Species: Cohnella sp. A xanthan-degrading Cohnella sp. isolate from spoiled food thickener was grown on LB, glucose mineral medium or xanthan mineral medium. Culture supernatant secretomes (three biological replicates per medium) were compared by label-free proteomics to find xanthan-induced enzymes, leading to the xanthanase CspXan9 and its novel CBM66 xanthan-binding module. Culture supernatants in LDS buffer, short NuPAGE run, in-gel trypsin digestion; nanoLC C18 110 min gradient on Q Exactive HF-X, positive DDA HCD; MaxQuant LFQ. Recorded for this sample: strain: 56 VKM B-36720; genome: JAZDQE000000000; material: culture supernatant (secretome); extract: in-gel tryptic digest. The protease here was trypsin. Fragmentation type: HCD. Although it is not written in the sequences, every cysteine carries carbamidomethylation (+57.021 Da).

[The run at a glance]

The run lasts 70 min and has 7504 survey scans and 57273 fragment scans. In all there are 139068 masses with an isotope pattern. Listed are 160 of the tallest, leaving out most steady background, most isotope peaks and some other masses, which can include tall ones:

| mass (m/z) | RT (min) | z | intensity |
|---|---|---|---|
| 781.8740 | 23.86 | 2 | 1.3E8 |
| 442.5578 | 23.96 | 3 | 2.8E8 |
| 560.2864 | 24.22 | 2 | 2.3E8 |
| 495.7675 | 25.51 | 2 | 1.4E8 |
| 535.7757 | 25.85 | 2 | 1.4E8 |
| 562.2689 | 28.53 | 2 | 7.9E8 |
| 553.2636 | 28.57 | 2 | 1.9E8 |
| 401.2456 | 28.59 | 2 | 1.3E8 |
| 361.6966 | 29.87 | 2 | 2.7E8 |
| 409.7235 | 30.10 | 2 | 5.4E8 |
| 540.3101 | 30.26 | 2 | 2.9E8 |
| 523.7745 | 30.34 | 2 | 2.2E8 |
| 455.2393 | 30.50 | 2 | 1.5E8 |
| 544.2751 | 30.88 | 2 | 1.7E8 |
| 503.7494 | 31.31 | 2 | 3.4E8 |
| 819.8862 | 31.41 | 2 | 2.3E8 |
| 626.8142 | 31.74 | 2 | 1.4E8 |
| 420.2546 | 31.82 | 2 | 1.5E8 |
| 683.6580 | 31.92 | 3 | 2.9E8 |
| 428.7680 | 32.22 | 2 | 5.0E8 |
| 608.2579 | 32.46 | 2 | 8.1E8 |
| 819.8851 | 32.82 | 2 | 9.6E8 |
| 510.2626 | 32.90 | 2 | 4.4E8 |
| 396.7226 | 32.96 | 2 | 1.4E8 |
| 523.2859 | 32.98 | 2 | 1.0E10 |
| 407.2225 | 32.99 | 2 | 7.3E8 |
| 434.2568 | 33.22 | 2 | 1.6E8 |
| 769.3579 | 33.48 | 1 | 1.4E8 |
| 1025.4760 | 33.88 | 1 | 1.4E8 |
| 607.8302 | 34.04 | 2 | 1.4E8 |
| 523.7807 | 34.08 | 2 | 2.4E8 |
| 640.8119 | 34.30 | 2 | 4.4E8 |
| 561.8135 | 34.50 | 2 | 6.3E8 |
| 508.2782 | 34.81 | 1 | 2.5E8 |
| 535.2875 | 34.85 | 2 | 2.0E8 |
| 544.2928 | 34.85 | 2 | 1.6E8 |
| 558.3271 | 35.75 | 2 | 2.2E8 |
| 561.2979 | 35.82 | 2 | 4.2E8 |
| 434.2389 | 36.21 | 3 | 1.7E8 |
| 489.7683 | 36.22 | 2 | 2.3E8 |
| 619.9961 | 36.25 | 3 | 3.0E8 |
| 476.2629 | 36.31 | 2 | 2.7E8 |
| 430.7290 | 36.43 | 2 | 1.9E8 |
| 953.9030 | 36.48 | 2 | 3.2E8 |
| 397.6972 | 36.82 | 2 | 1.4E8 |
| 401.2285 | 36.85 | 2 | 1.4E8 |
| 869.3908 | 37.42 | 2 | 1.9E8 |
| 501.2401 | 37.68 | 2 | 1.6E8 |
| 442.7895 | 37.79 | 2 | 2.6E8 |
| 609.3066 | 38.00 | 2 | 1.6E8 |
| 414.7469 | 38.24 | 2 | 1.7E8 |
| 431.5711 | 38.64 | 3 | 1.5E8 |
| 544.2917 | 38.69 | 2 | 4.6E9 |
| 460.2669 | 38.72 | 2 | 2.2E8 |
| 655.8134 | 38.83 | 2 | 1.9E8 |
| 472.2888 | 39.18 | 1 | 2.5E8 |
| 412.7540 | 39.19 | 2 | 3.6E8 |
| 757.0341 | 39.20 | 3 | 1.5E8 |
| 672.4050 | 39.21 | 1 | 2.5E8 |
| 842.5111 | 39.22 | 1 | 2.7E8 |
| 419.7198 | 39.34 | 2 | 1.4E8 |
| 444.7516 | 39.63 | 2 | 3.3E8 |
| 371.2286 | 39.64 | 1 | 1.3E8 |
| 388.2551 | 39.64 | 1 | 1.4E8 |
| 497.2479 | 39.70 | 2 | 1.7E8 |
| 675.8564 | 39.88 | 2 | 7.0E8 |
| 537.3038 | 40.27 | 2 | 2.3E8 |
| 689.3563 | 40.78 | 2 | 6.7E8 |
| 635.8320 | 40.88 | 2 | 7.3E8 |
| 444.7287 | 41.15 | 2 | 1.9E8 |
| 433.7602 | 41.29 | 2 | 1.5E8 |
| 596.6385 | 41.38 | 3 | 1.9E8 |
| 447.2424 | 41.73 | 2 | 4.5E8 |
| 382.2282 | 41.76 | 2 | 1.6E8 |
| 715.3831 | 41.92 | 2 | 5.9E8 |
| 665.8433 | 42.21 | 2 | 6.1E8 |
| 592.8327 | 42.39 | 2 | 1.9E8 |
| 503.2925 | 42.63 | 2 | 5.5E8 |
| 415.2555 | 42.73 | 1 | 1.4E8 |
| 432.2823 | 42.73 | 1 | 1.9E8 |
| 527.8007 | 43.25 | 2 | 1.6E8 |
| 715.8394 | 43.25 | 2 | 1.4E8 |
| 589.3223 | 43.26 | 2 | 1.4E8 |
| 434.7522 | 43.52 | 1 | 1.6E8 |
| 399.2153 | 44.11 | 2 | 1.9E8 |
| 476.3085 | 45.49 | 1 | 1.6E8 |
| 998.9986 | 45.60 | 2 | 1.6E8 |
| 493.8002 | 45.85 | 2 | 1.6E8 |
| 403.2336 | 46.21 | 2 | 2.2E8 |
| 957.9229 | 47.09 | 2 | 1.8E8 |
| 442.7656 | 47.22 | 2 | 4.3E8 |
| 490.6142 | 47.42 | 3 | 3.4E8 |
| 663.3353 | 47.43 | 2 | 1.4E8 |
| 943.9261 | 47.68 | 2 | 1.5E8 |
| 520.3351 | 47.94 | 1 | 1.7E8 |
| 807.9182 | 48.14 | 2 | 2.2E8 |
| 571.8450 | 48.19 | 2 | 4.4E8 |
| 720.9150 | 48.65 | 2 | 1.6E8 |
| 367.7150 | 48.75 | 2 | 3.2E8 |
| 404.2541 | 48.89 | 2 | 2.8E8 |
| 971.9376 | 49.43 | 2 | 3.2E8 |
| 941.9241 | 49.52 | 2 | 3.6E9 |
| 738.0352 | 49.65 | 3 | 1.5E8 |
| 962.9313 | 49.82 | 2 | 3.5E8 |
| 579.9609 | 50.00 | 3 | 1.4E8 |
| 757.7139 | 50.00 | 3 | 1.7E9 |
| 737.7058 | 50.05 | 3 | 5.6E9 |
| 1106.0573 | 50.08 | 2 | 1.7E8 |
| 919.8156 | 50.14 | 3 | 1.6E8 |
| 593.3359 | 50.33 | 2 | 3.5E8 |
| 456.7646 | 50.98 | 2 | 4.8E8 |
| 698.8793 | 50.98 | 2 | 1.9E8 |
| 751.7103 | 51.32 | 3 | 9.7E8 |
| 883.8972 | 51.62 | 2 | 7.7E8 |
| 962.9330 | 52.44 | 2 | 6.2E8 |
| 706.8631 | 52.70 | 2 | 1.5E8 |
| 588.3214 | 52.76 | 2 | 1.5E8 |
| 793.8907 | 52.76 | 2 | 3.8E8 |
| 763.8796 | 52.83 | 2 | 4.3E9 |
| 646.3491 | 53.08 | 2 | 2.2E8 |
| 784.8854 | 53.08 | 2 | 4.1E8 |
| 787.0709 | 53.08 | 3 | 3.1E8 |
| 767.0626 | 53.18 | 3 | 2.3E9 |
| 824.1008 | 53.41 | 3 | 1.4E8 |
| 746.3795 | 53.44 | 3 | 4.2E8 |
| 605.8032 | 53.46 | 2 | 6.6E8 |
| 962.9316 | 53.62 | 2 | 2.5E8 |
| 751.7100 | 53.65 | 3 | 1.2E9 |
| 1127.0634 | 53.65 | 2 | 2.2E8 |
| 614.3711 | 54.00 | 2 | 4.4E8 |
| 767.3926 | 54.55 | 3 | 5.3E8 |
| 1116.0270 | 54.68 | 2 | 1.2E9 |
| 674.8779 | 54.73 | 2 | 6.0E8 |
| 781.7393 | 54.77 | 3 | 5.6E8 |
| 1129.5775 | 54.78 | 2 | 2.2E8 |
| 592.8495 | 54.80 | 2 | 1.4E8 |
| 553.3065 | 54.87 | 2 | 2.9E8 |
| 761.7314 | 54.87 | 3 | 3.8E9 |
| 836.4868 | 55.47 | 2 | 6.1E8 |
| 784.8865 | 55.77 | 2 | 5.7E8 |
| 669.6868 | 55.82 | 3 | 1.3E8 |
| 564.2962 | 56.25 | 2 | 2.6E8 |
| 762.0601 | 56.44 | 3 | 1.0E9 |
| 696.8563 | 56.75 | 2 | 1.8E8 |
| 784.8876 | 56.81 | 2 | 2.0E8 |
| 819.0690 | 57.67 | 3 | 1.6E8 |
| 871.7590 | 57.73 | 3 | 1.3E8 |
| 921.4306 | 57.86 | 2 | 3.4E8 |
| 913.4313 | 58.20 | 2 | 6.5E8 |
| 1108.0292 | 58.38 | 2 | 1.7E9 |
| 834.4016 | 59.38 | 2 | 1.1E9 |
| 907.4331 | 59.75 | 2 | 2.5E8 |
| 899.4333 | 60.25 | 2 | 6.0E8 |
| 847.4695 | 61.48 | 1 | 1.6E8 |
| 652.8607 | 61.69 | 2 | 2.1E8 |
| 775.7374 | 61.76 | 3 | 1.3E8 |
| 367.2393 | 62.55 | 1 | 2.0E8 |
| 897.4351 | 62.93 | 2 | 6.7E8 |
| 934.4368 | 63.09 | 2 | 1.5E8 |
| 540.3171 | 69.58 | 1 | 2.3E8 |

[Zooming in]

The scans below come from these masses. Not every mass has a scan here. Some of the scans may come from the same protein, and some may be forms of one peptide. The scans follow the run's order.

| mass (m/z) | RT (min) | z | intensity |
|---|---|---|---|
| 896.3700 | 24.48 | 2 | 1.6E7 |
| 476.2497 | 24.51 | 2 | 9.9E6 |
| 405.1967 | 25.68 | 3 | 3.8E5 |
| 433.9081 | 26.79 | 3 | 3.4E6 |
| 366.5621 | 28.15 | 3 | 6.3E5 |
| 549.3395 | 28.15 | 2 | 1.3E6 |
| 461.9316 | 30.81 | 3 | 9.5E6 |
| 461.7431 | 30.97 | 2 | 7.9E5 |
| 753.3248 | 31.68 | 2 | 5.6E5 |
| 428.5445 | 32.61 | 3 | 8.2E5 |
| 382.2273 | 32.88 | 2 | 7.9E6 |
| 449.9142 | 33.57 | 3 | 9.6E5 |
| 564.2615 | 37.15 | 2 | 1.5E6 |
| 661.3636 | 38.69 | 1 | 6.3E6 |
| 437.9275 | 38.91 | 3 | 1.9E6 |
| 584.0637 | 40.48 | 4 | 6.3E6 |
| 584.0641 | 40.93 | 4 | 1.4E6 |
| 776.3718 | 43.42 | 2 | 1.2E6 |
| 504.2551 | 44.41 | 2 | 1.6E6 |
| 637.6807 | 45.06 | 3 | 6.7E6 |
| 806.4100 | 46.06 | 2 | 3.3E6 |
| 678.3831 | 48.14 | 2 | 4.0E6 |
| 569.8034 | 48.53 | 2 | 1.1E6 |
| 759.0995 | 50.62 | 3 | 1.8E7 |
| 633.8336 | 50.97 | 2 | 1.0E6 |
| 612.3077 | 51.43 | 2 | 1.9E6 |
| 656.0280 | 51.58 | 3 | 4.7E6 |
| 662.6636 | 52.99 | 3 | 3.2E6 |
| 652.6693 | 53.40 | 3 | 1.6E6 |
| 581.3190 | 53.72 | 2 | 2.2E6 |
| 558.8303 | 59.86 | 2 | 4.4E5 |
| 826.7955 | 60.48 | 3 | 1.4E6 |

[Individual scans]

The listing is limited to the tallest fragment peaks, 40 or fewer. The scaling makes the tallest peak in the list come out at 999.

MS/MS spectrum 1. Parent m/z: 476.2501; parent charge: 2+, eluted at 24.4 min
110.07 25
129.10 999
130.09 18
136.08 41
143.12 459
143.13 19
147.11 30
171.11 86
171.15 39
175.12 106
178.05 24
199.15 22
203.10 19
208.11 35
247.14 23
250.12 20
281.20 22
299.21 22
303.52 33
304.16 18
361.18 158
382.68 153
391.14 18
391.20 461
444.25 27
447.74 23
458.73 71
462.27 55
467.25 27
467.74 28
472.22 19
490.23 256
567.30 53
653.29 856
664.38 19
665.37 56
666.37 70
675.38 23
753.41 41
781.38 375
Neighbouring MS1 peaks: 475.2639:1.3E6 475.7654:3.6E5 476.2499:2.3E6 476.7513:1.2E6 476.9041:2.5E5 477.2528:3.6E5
Candidates: {"GIKYEGER": "confident"}
Peak assignments:
653.29,y5+
391.20,y6++
143.12,a2+
781.38,y6+
490.23,y4+
361.18,y3+
382.68,y6-NH3++
175.12,y1+
171.11,b2+
462.27,b4+
136.08,immonium Y
467.74,parent-NH3++
467.25,parent-H2O++
444.25,b4-H2O+
447.74,y7++
281.20,b3-H2O+
299.21,b3+
472.22,y4-H2O+
304.16,y2+

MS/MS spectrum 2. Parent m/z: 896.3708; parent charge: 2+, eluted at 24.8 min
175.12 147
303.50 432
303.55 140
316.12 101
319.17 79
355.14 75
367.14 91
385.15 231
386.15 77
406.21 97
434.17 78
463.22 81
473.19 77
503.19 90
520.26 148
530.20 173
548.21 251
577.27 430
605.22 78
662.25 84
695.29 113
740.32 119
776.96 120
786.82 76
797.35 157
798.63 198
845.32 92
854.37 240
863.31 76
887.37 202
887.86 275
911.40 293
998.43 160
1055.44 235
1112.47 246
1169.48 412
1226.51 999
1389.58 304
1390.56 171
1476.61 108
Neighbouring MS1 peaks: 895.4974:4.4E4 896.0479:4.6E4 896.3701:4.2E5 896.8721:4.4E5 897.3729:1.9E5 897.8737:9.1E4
Candidates: {"GGSGGSYGGGGSGGGYGGGSGSR": "confident"}
Peak assignments:
1226.51,y16+
577.27,y7+
1169.48,y15+
1389.58,y17+
911.40,y11+
887.86,parent-NH3++
548.21,b7-H2O+
1112.47,y14+
854.37,y10+
1055.44,y13+
385.15,b6-H2O+
887.37,parent-H2O++
998.43,y12+
797.35,y9+
520.26,y6+
175.12,y1+
740.32,y8+
695.29,y17++
1476.61,y18+
316.12,b5+
406.21,y4+
662.25,b9-H2O+
463.22,y5+
319.17,y3+
605.22,b8-H2O+
863.31,b12-H2O+
786.82,y20-H2O++

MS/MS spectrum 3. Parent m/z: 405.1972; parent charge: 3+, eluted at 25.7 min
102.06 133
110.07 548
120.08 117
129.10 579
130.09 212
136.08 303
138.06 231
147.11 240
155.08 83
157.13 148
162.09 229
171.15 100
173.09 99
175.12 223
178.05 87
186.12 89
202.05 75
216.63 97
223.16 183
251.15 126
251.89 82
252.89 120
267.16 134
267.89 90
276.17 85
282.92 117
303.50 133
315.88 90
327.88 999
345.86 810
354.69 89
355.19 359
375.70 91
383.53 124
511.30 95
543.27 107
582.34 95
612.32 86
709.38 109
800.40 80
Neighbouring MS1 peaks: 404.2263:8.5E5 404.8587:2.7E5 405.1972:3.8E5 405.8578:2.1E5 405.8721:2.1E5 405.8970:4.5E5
Candidates: {"HIAGYAHEMGK": "possible"}
Peak assignments:
129.10,y1-H2O+
110.07,immonium H
136.08,immonium Y
147.11,y1+
130.09,y1-NH3+
223.16,a2+
102.06,immonium E
251.15,b2+
186.12,y2-H2O+

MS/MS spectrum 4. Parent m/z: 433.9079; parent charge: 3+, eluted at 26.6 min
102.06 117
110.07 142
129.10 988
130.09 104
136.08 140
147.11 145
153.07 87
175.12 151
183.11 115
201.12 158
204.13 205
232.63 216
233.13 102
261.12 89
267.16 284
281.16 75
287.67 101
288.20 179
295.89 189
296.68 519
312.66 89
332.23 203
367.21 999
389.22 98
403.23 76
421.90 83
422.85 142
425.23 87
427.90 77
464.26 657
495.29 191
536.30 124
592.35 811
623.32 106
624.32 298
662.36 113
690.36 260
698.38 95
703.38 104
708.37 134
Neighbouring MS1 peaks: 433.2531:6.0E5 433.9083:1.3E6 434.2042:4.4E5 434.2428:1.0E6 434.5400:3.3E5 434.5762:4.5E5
Candidates: {"EVRPPEPYKGK": "confident"}
Peak assignments:
367.21,b3-H2O+
129.10,y1-H2O+
592.35,y5+
464.26,b4-H2O+
296.68,y5++
690.36,b6-H2O+
232.63,b4-H2O++
204.13,y2+
332.23,y3+
495.29,y4+
201.12,a2+
147.11,y1+
136.08,immonium Y
708.37,b6+
536.30,y9++
102.06,a1+
703.38,y6-H2O+
130.09,y1-NH3+
233.13,b4-NH3++
389.22,internal-PYK
261.12,internal-PY
427.90,parent-H2O+++
281.16,b5-H2O++

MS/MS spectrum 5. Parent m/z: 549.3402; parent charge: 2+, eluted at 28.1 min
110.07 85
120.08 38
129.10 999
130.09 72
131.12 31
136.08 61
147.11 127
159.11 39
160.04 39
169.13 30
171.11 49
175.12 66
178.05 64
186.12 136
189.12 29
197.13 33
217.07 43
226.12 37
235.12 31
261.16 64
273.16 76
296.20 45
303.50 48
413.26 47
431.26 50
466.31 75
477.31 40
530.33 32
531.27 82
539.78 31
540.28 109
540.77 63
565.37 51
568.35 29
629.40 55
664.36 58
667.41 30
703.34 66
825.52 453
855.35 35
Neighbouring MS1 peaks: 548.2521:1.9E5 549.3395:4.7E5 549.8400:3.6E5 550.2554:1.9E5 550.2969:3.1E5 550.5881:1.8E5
Candidates: {"SGKPVVVAVNK": "confident"}
Peak assignments:
129.10,y1-H2O+
825.52,y8+
147.11,y1+
273.16,b3+
466.31,internal-PVVVA
130.09,y1-NH3+
261.16,y2+
629.40,y6+
565.37,internal-PVVVAV
431.26,y4+
413.26,y8++
296.20,internal-PVV
477.31,y9++
530.33,y5+
667.41,b7+
568.35,b6+

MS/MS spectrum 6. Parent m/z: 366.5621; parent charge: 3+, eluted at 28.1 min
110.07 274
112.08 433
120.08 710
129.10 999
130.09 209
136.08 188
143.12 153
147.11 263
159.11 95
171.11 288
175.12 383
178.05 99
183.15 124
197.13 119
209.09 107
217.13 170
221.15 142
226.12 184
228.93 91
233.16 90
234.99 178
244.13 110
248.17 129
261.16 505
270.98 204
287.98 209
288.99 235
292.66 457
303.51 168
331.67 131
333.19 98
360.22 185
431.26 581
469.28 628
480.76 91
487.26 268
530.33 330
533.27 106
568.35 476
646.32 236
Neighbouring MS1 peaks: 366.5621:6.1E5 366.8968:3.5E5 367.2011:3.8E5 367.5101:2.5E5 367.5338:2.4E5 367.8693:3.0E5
Same neutral mass as scan 5, at another charge and at about the same time. Shared peaks include scan 5's b6+, y1+, y2+, y4+ and y5+.
Candidates: {"SGKPVVVAVNK": "confident"}
Peak assignments:
129.10,y1-H2O+
469.28,b5+
431.26,y4+
261.16,y2+
568.35,b6+
530.33,y5+
147.11,y1+
130.09,y1-NH3+
360.22,y3+
244.13,y2-NH3+

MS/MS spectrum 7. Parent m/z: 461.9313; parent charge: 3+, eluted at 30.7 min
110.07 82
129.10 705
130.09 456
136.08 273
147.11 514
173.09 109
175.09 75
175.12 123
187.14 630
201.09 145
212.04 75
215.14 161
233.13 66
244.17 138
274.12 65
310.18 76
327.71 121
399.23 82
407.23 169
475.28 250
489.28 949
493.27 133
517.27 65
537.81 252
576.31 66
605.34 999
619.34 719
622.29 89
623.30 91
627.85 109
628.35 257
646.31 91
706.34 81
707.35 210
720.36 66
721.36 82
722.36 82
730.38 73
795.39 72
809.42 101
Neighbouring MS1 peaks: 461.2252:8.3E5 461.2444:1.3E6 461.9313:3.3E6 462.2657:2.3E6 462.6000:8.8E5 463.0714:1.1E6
Candidates: {"IREVRPPEPYK": "confident"}
Peak assignments:
489.28,b8++
619.34,b10++
129.10,y1-H2O+
147.11,y1+
130.09,y1-NH3+
136.08,immonium Y
537.81,b9++
407.23,y3+
327.71,b5++
399.23,b3+
310.18,y2+
730.38,y6+

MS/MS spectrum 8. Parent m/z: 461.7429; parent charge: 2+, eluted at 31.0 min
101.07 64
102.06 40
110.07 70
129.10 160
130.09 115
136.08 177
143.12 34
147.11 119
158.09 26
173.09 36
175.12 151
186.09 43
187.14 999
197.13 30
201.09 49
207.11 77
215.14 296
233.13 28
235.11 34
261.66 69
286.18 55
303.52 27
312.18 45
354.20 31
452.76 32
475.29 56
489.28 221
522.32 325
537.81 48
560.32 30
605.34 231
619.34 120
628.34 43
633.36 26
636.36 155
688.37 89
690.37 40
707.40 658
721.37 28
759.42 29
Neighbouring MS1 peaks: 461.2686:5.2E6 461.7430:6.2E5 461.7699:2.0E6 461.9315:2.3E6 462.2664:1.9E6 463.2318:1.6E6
Candidates: {"YAGASALGGR": "probable"}
Peak assignments:
136.08,immonium Y
175.12,y1+
688.37,y8+
207.11,a2+
235.11,b2+
560.32,y6+
759.42,y9+
158.09,y1-NH3+

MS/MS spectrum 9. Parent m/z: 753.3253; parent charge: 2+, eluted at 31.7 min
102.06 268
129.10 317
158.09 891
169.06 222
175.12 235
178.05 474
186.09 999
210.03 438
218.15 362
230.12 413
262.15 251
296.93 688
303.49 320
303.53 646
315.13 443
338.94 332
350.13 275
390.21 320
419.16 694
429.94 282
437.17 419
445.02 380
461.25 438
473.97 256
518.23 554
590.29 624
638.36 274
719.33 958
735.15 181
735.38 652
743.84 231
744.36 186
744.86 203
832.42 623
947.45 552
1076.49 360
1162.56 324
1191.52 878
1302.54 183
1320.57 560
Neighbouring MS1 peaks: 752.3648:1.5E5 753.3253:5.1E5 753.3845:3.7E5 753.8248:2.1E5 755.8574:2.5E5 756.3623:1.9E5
Candidates: {"NAQ[Deamidated]DEDIEEAQSR": "probable"}
Peak assignments:
186.09,b2+
719.33,y6+
158.09,a2+
1191.52,y10+
590.29,y5+
832.42,y7+
1320.57,y11+
947.45,y8+
315.13,b3+
461.25,y4+
1076.49,y9+
390.21,y3+
102.06,immonium E
262.15,y2+
175.12,y1+
169.06,b2-NH3+

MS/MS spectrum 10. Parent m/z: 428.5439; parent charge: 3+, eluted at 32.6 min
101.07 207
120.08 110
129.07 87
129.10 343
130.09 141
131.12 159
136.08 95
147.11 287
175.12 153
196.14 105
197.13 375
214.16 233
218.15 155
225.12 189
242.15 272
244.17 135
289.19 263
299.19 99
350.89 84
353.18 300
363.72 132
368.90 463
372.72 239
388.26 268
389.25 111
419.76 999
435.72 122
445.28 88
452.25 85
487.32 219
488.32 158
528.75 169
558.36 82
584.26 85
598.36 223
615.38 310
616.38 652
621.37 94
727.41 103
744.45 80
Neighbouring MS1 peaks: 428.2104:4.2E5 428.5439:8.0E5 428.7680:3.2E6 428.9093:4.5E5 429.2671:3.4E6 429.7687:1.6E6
Candidates: {"VQADFDNYRR": "possible"}
Peak assignments:
101.07,immonium Q
528.75,y8++
175.12,y1+
435.72,y6++
120.08,immonium F
136.08,immonium Y
584.26,y9-NH3++
Probably co-isolated: QIQVVAAK/2 at m/z 428.77, with y1+ 147.11, y2+ 218.15, b2+ 242.15, y3+ 289.19, y4+ 388.26, y5+ 487.32, y6+ 615.38

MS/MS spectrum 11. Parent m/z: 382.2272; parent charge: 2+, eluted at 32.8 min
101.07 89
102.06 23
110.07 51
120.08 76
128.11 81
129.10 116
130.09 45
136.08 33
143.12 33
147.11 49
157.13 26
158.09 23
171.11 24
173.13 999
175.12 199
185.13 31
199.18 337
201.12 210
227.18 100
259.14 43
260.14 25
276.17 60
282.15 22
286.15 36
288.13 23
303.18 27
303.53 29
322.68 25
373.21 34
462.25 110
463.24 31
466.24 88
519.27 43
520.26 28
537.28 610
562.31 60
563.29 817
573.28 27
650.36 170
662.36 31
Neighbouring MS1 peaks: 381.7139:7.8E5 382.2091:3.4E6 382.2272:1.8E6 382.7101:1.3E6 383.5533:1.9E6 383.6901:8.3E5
Candidates: {"IIAFSGR": "probable"}
Peak assignments:
537.28,y5+
199.18,a2+
175.12,y1+
650.36,y6+
227.18,b2+
466.24,y4+
120.08,immonium F
519.27,y5-H2O+
260.14,y5-H2O++
158.09,y1-NH3+

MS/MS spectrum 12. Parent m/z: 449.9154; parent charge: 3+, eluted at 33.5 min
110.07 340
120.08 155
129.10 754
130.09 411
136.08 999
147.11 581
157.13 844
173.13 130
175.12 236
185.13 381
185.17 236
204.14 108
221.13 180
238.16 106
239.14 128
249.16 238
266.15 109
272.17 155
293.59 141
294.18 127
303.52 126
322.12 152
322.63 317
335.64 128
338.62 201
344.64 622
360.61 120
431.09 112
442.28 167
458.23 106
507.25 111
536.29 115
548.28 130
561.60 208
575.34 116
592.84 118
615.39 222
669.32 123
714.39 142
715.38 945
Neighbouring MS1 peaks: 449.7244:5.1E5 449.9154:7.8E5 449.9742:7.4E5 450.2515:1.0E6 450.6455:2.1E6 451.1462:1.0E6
Candidates: {"YLRDPQEVTVK": "confident"}
Peak assignments:
136.08,immonium Y
129.10,y1-H2O+
147.11,y1+
130.09,y1-NH3+
249.16,a2+
548.28,b4+
592.84,y10++
575.34,y5+
536.29,y9++
458.23,y8++

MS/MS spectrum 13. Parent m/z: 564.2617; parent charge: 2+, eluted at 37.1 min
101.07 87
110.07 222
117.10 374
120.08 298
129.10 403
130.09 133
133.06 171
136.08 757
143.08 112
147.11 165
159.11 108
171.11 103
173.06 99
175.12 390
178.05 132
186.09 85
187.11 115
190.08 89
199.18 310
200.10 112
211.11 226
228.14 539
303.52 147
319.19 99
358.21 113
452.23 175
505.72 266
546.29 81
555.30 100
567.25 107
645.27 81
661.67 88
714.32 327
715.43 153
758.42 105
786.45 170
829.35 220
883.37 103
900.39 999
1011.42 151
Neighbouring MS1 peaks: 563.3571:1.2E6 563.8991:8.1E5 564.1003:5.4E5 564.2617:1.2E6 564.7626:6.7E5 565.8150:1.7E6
Candidates: {"VQADFDNYR": "confident"}
Peak assignments:
900.39,y7+
136.08,immonium Y
228.14,b2+
175.12,y1+
714.32,y5+
120.08,immonium F
505.72,y8-H2O++
211.11,b2-NH3+
829.35,y6+
452.23,y3+
1011.42,y8-NH3+
200.10,internal-QA
567.25,y4+
883.37,y7-NH3+
101.07,immonium Q

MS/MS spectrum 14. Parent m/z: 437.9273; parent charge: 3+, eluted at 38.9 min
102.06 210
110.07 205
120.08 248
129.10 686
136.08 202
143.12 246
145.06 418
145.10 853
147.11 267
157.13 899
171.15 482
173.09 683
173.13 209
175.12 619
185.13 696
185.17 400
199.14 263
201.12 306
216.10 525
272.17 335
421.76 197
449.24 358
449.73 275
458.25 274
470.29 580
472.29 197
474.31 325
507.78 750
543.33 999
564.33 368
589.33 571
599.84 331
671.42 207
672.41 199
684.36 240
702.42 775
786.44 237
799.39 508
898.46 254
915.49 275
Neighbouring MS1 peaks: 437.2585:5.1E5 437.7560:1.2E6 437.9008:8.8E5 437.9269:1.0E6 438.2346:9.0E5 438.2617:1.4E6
Candidates: {"LAIVEDKPGITR": "confident"}
Peak assignments:
543.33,y5+
157.13,a2+
507.78,y9++
185.13,b2+
175.12,y1+
564.33,y10++
449.24,y8-H2O++
272.17,y5++
599.84,y11++
915.49,y8+
449.73,y8-NH3++
458.25,y8++
898.46,y8-NH3+
786.44,y7+
102.06,immonium E
671.42,y6+

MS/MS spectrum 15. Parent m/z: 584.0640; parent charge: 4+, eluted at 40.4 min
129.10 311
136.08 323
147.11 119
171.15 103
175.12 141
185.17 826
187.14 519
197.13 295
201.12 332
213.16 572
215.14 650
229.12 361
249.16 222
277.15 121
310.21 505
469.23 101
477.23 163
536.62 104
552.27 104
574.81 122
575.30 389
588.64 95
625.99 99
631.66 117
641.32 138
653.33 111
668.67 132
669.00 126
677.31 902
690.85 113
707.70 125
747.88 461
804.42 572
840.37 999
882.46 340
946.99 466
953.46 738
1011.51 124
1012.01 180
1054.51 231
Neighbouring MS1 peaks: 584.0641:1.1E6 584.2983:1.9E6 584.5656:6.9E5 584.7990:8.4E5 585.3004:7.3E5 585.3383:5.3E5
Candidates: {"LVVEEGVINVERPSD[Methyl]NKEHR": "unlikely", "LVVEEGVINVE[Methyl]RPSDNKEHR": "unlikely", "LVVEEGVINVERPSDNKE[Methyl]HR": "unlikely", "LVVEEGVINVER[Methyl]PSDNKEHR": "unlikely"}
Peak assignments under the best match:
185.17,a2+
213.16,b2+
804.42,y13++
946.99,y16++
747.88,y12++
882.46,y15++
175.12,y1+
641.32,y10++
707.70,y18+++
631.66,y16+++
690.85,y11++
536.62,y13+++
588.64,y15+++

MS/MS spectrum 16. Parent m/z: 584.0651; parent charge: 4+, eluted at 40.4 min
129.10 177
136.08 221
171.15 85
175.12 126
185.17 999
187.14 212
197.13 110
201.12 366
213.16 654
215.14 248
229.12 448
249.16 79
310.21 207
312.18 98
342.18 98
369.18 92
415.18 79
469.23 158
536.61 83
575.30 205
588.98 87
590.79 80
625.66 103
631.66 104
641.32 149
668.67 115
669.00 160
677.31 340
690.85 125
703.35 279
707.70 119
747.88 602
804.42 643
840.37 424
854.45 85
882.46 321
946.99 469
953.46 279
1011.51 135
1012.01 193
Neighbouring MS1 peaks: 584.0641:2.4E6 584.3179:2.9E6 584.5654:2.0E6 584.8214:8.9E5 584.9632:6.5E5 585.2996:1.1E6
Candidates: no peptide assigned

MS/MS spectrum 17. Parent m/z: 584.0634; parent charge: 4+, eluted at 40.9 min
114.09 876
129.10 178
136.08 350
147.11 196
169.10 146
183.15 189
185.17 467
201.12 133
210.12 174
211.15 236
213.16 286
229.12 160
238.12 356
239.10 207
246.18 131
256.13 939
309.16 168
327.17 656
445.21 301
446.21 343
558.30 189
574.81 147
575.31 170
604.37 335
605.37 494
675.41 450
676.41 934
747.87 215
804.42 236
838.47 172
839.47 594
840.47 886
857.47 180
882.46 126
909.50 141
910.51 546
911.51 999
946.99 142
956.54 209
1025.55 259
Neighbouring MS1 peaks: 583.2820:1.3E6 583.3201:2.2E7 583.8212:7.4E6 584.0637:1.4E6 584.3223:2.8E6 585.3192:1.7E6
Candidates: {"LVVEEGVINVERPSD[Methyl]NKEHR": "unlikely", "LVVEEGVINVE[Methyl]RPSDNKEHR": "unlikely", "LVVEEGVINVERPSDNKE[Methyl]HR": "unlikely", "LVVEEGVINVER[Methyl]PSDNKEHR": "unlikely"}
Peak assignments under the best match:
185.17,a2+
213.16,b2+
804.42,y13++
747.87,y12++
946.99,y16++
882.46,y15++

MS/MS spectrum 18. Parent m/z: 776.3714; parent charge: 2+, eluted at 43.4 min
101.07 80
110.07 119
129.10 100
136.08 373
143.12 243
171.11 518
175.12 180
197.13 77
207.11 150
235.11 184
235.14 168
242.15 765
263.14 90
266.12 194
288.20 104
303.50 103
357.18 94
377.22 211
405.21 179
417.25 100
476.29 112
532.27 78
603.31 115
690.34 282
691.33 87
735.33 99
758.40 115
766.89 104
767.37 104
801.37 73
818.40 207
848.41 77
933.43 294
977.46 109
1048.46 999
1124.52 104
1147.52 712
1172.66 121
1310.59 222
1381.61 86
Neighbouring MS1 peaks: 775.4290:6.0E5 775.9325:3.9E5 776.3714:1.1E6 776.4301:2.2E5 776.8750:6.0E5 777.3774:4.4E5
Candidates: {"GLAYVDDQSADEIR": "confident"}
Peak assignments:
1048.46,y9+
242.15,b3+
1147.52,y10+
171.11,b2+
136.08,immonium Y
933.43,y8+
690.34,y6+
143.12,a2+
1310.59,y11+
377.22,a4+
818.40,y7+
235.11,internal-AY
175.12,y1+
405.21,b4+
235.14,internal-YV-CO
207.11,internal-AY-CO
603.31,y5+
288.20,y2+
417.25,y3+
263.14,internal-YV
1381.61,y12+
101.07,immonium Q
532.27,y4+
801.37,y7-NH3+

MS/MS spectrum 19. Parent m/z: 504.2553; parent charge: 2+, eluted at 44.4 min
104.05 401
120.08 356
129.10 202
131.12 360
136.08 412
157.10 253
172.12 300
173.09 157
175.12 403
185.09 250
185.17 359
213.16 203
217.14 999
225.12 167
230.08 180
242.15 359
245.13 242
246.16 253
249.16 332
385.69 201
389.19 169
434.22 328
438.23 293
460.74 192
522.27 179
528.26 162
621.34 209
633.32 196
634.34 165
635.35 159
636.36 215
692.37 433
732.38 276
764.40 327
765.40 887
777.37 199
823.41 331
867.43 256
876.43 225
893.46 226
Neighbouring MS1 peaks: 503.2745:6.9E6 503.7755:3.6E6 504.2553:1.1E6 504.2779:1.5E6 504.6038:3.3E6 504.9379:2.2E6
Candidates: {"SPMAEAVFR": "confident"}
Peak assignments:
692.37,y6+
175.12,y1+
104.05,immonium M
120.08,immonium F
823.41,y7+
157.10,a2+
185.09,b2+
621.34,y5+
460.74,y8++

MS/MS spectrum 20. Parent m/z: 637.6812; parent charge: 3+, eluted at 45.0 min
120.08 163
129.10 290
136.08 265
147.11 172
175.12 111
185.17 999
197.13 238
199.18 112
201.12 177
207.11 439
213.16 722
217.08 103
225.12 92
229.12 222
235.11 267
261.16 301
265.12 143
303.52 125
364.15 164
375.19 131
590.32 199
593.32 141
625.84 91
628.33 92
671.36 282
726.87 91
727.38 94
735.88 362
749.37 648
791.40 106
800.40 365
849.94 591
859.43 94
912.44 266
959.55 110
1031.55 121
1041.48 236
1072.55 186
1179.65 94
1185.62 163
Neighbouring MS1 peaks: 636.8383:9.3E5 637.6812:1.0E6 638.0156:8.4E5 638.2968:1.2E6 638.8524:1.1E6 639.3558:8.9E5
Candidates: {"LVVEEGVINVERPSD[Methyl]NK": "possible", "LVVEEGVINVE[Methyl]RPSDNK": "unlikely", "LVVEEGVINVER[Methyl]PSDNK": "unlikely"}
Peak assignments under the best match:
185.17,a2+
213.16,b2+
849.94,y15++
800.40,y14++
735.88,y13++
261.16,y2+
129.10,y1-H2O+
671.36,y12++
229.12,internal-VE
1072.55,y9+
201.12,internal-VE-CO
147.11,y1+
1185.62,y10+
593.32,y10++
791.40,y14-H2O++
217.08,internal-SD[Methyl]
859.43,y7+
727.38,y13-H2O++ 13C
726.87,y13-H2O++

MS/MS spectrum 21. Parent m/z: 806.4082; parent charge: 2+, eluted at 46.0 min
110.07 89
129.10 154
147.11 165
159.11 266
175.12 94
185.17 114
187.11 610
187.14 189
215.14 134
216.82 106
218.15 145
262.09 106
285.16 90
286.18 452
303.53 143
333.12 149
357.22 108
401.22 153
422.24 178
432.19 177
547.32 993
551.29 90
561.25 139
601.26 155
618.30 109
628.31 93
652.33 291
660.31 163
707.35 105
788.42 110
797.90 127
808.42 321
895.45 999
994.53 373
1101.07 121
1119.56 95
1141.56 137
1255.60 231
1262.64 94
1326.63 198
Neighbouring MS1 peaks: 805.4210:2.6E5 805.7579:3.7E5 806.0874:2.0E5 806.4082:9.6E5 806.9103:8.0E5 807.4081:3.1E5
Candidates: {"SVVANM[Oxidation]VSGVTEGFAK": "confident"}
Peak assignments:
895.45,y9+
187.11,b2+
286.18,b3+
994.53,y10+
808.42,y8+
652.33,y6+
159.11,a2+
1255.60,y12+
1326.63,y13+
422.24,y4+
432.19,internal-VANM[Oxidation]
147.11,y1+
601.26,b6-NH3+
129.10,y1-H2O+
333.12,internal-ANM[Oxidation]
218.15,y2+
1141.56,y11+
797.90,parent-NH3++
618.30,b6+
357.22,b4+
262.09,internal-NM[Oxidation]
1262.64,y13-CH4SO+
628.31,y12++
551.29,y5+
285.16,internal-VAN

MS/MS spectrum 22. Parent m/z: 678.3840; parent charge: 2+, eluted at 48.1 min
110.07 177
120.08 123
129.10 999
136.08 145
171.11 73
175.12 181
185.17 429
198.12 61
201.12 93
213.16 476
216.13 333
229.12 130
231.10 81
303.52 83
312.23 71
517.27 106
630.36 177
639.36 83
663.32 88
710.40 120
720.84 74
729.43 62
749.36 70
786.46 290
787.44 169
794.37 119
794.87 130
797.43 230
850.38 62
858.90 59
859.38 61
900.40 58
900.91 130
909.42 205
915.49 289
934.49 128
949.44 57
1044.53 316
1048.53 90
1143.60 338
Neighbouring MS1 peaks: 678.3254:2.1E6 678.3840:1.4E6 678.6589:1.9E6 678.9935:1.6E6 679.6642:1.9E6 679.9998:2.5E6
Candidates: {"LVVEEGVINVER": "confident"}
Peak assignments:
213.16,b2+
185.17,a2+
1143.60,y10+
1044.53,y9+
786.46,y7+
915.49,y8+
175.12,y1+
630.36,y5+
517.27,y4+
312.23,b3+
729.43,y6+

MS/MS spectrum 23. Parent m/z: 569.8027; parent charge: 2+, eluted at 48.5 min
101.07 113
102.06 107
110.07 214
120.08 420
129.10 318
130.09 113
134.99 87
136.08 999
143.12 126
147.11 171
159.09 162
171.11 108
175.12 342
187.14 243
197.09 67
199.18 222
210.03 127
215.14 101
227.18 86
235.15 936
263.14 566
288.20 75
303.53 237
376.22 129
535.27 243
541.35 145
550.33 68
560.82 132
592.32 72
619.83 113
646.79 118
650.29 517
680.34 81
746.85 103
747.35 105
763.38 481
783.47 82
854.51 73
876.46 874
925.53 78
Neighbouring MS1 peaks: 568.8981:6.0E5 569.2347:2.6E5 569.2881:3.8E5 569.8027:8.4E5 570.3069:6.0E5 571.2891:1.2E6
Candidates: {"YVLIDTAGMR": "confident"}
Peak assignments:
136.08,immonium Y
235.15,a2+
876.46,y8+
263.14,b2+
650.29,y6+
763.38,y7+
175.12,y1+
535.27,y5+
199.18,internal-LI-CO
376.22,b3+
227.18,internal-LI

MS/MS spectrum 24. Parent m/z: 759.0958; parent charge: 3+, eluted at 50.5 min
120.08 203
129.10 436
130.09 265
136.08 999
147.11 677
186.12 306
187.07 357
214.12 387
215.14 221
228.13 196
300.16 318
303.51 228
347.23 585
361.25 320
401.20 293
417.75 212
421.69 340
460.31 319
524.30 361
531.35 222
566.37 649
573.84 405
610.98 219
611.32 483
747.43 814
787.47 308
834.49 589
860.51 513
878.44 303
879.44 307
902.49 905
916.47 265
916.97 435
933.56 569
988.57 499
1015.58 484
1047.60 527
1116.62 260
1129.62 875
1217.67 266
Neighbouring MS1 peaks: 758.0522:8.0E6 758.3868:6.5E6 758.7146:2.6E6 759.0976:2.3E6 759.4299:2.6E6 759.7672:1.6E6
Candidates: {"KPIQVPNGVNVNLDNNVITVK": "probable"}
Peak assignments:
902.49,y8+
1129.62,y10+
147.11,y1+
566.37,b5+
834.49,b8+
347.23,y3+
933.56,b9+
1047.60,b10+
1015.58,y9+
129.10,y1-H2O+
573.84,b11++
214.12,internal-VN
524.30,b10++
460.31,y4+
787.47,y7+
186.12,internal-VN-CO
130.09,y1-NH3+
215.14,internal-IT
417.75,b8++
228.13,internal-QV

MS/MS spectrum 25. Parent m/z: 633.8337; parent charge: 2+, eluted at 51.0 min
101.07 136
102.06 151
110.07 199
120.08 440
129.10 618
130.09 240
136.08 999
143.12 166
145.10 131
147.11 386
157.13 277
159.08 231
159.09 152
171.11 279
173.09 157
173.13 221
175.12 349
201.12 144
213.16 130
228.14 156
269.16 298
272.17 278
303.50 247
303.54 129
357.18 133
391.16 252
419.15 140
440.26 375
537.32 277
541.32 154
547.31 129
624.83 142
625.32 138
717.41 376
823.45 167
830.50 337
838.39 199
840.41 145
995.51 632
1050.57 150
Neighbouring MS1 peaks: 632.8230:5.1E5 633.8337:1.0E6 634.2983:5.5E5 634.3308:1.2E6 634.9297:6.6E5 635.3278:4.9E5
Candidates: {"TGLGDYIETGIK": "probable"}
Peak assignments:
136.08,immonium Y
995.51,y9+
129.10,y1-H2O+
147.11,y1+
130.09,y1-NH3+
159.08,b2+
823.45,y7+
228.14,internal-GLG
102.06,immonium E
624.83,parent-H2O++
625.32,parent-NH3++
547.31,y5+

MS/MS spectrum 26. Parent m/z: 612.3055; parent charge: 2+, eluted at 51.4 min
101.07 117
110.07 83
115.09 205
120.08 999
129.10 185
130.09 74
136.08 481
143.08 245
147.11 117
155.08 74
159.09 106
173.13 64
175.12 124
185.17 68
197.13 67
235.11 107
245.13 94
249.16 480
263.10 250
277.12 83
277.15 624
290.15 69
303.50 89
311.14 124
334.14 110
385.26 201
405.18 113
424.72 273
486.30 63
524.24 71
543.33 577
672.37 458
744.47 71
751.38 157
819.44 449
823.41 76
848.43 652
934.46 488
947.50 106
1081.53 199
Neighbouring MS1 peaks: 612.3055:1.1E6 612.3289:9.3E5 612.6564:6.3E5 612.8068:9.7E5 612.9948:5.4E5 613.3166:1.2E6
Candidates: {"AAFDFEGTPLR": "probable"}
Peak assignments:
120.08,immonium F
543.33,y5+
934.46,y8+
672.37,y6+
819.44,y7+
263.10,internal-FD
143.08,b2+
115.09,a2+
385.26,y3+
1081.53,y9+
175.12,y1+
405.18,b4+
334.14,internal-AFD
235.11,internal-FD-CO
277.12,internal-FE
290.15,b3+
486.30,y4+

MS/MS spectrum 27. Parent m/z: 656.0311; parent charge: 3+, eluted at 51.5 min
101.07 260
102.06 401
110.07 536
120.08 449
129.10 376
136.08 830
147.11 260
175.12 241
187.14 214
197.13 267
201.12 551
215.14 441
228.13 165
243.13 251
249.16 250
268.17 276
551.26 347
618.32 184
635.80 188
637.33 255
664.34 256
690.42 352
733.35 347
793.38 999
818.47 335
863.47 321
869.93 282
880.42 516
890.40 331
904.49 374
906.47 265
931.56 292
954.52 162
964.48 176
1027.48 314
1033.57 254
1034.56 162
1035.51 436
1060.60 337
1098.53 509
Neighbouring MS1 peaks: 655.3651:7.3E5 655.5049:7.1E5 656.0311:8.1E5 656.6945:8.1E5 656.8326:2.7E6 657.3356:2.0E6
Candidates: {"HGVQELEIELQSQLSKK": "confident"}
Peak assignments:
793.38,b7+
110.07,immonium H
1035.51,b9+
102.06,immonium E
129.10,y1-H2O+
690.42,y6+
551.26,b5+
1060.60,y9+
818.47,y7+
931.56,y8+
906.47,b8+
101.07,immonium Q
147.11,y1+
664.34,b6+
Probably co-isolated: ITAFFDVSQER/2 at m/z 656.84, with y1+ 175.12, b2+ 215.14, y5+ 618.32, y6+ 733.35, y7+ 880.42, y8+ 1027.48, y9+ 1098.53

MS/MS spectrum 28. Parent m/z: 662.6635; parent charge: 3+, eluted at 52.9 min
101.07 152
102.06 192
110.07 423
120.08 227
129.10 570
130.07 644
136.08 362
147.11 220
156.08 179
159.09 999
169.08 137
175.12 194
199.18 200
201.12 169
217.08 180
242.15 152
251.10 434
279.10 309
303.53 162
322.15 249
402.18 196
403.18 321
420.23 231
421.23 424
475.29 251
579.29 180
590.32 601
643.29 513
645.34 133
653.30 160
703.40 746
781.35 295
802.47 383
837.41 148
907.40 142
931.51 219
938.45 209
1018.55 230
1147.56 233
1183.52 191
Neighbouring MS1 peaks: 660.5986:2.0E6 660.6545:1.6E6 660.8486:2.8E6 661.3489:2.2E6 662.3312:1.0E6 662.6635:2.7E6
Candidates: no peptide assigned

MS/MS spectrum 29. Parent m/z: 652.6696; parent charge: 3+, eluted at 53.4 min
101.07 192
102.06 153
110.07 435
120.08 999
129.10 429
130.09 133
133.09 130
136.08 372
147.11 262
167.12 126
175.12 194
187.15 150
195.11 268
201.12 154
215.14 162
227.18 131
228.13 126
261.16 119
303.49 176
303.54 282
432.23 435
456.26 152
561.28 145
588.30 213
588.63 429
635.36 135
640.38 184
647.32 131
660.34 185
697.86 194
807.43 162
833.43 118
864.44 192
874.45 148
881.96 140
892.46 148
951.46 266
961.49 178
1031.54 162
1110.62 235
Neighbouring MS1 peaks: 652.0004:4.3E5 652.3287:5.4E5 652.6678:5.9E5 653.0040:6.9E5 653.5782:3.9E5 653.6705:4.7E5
Candidates: {"INPHSLETLSGFVEPGMK": "probable"}
Peak assignments:
120.08,immonium F
110.07,immonium H
432.23,y4+
129.10,y1-H2O+
951.46,y9+
147.11,y1+
864.44,y8+
660.34,y6+
102.06,immonium E
874.45,b8-H2O+
892.46,b8+
561.28,y5+
130.09,y1-NH3+
228.13,b2+

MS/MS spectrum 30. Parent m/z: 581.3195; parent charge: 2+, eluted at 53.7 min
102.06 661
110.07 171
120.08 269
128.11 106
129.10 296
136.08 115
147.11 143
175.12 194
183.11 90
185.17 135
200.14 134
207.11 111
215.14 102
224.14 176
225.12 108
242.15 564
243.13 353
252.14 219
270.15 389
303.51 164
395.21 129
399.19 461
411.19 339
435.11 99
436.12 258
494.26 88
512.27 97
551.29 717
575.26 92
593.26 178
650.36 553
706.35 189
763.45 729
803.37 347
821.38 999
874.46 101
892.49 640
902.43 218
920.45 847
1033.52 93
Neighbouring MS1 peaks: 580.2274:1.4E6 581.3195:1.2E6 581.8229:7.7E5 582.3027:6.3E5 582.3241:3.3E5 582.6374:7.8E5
Candidates: {"[Acetyl]-NLELVGVGYR": "likely"}
Peak assignments:
763.45,y7+
551.29,y5+
102.06,immonium E
892.49,y8+
242.15,a2+
650.36,y6+
399.19,b3+
270.15,b2+
243.13,internal-LE
252.14,b2-H2O+
175.12,y1+
395.21,y3+
136.08,immonium Y
225.12,internal-LE-H2O
215.14,internal-LE-CO

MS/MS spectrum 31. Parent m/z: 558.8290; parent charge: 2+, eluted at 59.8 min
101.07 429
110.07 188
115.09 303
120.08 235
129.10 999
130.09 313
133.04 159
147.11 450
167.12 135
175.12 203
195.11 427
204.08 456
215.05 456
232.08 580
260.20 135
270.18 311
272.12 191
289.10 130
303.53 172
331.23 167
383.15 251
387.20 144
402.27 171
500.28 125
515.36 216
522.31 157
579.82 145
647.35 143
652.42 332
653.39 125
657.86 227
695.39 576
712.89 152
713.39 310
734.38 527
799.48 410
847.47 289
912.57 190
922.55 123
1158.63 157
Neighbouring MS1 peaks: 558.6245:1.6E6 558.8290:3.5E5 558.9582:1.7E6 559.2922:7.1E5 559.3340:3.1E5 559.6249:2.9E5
Candidates: {"LGVLSFLPDR": "probable"}
Peak assignments:
734.38,y6+
270.18,b3+
847.47,y7+
120.08,immonium F
175.12,y1+
387.20,y3+
647.35,y5+
500.28,y4+

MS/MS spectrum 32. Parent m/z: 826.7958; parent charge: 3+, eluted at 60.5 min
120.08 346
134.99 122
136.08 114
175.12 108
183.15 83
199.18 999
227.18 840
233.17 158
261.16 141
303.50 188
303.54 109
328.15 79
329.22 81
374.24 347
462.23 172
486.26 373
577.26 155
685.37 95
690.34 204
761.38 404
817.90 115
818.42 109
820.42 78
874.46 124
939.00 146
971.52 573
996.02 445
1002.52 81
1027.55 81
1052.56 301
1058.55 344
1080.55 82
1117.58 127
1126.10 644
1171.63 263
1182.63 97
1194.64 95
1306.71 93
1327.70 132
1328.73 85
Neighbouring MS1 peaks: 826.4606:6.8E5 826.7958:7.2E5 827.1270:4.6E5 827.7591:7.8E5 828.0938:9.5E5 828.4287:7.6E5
Candidates: {"ILFLNNAINHGVLSPIALDEASR at M+1": "confident"}
Peak assignments:
199.18,a2+
227.18,b2+
1126.10,y21++
971.52,y9+
996.02,y19++
761.38,y7+
486.26,y9++
374.24,b3+
120.08,immonium F
1058.55,y10+
1052.56,y20++
1171.63,y11+
690.34,y6+
462.23,y4+
233.17,internal-LF-CO
577.26,y5+
939.00,y18++
261.16,internal-LF
1327.70,y13+
1117.58,y21-NH3++
874.46,y8+
175.12,y1+
1182.63,y22++
1306.71,b12+

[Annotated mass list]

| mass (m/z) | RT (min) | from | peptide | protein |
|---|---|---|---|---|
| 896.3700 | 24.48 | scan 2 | GGSGGSYGGGGSGGGYGGGSGSR | KRT9 of Homo sapiens (or a close relative), a contaminant |
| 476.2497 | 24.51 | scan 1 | GIKYEGER | rplF |
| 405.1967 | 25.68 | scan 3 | HIAGYAHEMGK (uncertain) | der, if the peptide is right |
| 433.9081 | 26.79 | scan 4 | EVRPPEPYKGK | rplF |
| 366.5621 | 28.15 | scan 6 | SGKPVVVAVNK | der |
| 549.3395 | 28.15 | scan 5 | SGKPVVVAVNK | der |
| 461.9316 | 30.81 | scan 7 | IREVRPPEPYK | rplF |
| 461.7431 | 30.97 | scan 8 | YAGASALGGR | DEAD/DEAH box helicase (A0ABT6TRN9) |
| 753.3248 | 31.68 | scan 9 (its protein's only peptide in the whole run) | NAQ[Deamidated]DEDIEEAQSR | PTS system mannitol-specific EIICB component (A0ABT6TPX5) (rests on one peptide) |
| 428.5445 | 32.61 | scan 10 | VQADFDNYRR (uncertain) | grpE, if the peptide is right |
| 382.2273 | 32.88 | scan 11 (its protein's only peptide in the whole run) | IIAFSGR | fdhD (rests on one peptide) |
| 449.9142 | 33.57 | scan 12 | YLRDPQEVTVK | DEAD/DEAH box helicase (A0ABT6TRN9) |
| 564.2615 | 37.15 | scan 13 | VQADFDNYR | grpE |
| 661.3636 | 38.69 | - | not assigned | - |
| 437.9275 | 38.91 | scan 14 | LAIVEDKPGITR | der |
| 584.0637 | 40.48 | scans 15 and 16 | LVVEEGVINVERPSD[Methyl]NKEHR (only a guess) | rplF, if the peptide is right |
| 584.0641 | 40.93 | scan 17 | LVVEEGVINVERPSD[Methyl]NKEHR (only a guess) | rplF, if the peptide is right |
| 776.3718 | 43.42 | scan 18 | GLAYVDDQSADEIR | glnS |
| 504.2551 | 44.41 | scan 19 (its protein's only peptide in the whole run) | SPMAEAVFR | protein-tyrosine-phosphatase (A0ABT6TIK6) (rests on one peptide) |
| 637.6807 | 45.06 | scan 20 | LVVEEGVINVERPSD[Methyl]NK (site uncertain) | rplF |
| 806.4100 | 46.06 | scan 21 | SVVANM[Oxidation]VSGVTEGFAK | rplF |
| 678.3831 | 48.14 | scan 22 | LVVEEGVINVER | rplF |
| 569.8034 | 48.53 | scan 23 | YVLIDTAGMR | der |
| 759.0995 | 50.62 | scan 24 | KPIQVPNGVNVNLDNNVITVK | rplF |
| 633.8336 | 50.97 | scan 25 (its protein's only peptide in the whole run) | TGLGDYIETGIK | cdaA (rests on one peptide) |
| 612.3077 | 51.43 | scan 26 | AAFDFEGTPLR | der |
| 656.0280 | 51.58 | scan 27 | HGVQELEIELQSQLSKK | KRT9 of Homo sapiens (or a close relative), a contaminant |
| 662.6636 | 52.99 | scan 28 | not assigned | - |
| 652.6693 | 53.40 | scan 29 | INPHSLETLSGFVEPGMK | glnS |
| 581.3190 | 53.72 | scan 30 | [Acetyl]-NLELVGVGYR (uncertain) | rplF, if the peptide is right |
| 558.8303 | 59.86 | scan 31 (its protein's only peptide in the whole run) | LGVLSFLPDR | ABC transporter ATP-binding protein (A0ABT6TE46) (rests on one peptide) |
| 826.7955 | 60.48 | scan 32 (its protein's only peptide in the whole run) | ILFLNNAINHGVLSPIALDEASR at M+1 | PTS system mannitol-specific EIICB component (A0ABT6TPX5) (rests on one peptide) |

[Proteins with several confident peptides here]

- Scans 1, 4, 7, 20, 21, 22 and 24: 7 peptides of Large ribosomal subunit protein uL6 (rplF, A0ABT6TAR1, Cohnella hashimotonis). These scans cover residues 7-27, 43-59, 70-85 and 148-168 of its 180 residues. Scans 15, 17 and 30 may belong here too.
- Scans 2 and 27: 2 peptides of Keratin, type I cytoskeletal 9 (KRT9, P35527, Homo sapiens), a common contaminant. These scans cover residues 375-391 and 491-513 of its 623 residues.
- Scans 5, 6, 14, 23 and 26: 4 peptides of GTPase Der (der, A0ABT6THY6, Cohnella hashimotonis). These scans cover residues 28-39, 111-121, 226-235 and 420-430 of its 440 residues. Scan 3 may belong here too.
- Scans 8 and 12: 2 peptides of DEAD/DEAH box helicase (KB449_31575, A0ABT6TRN9, Cohnella hashimotonis). These scans cover residues 197-207 and 559-568 of its 668 residues.
- Scans 9 and 32: 2 peptides of PTS system mannitol-specific EIICB component (KB449_28435, A0ABT6TPX5, Cohnella hashimotonis). These scans cover residues 194-216 and 348-360 of its 507 residues.
- Scans 18 and 29: 2 peptides of Glutamine--tRNA ligase (glnS, A0ABT6TI55, Cohnella hashimotonis). These scans cover residues 120-133 and 498-515 of its 560 residues.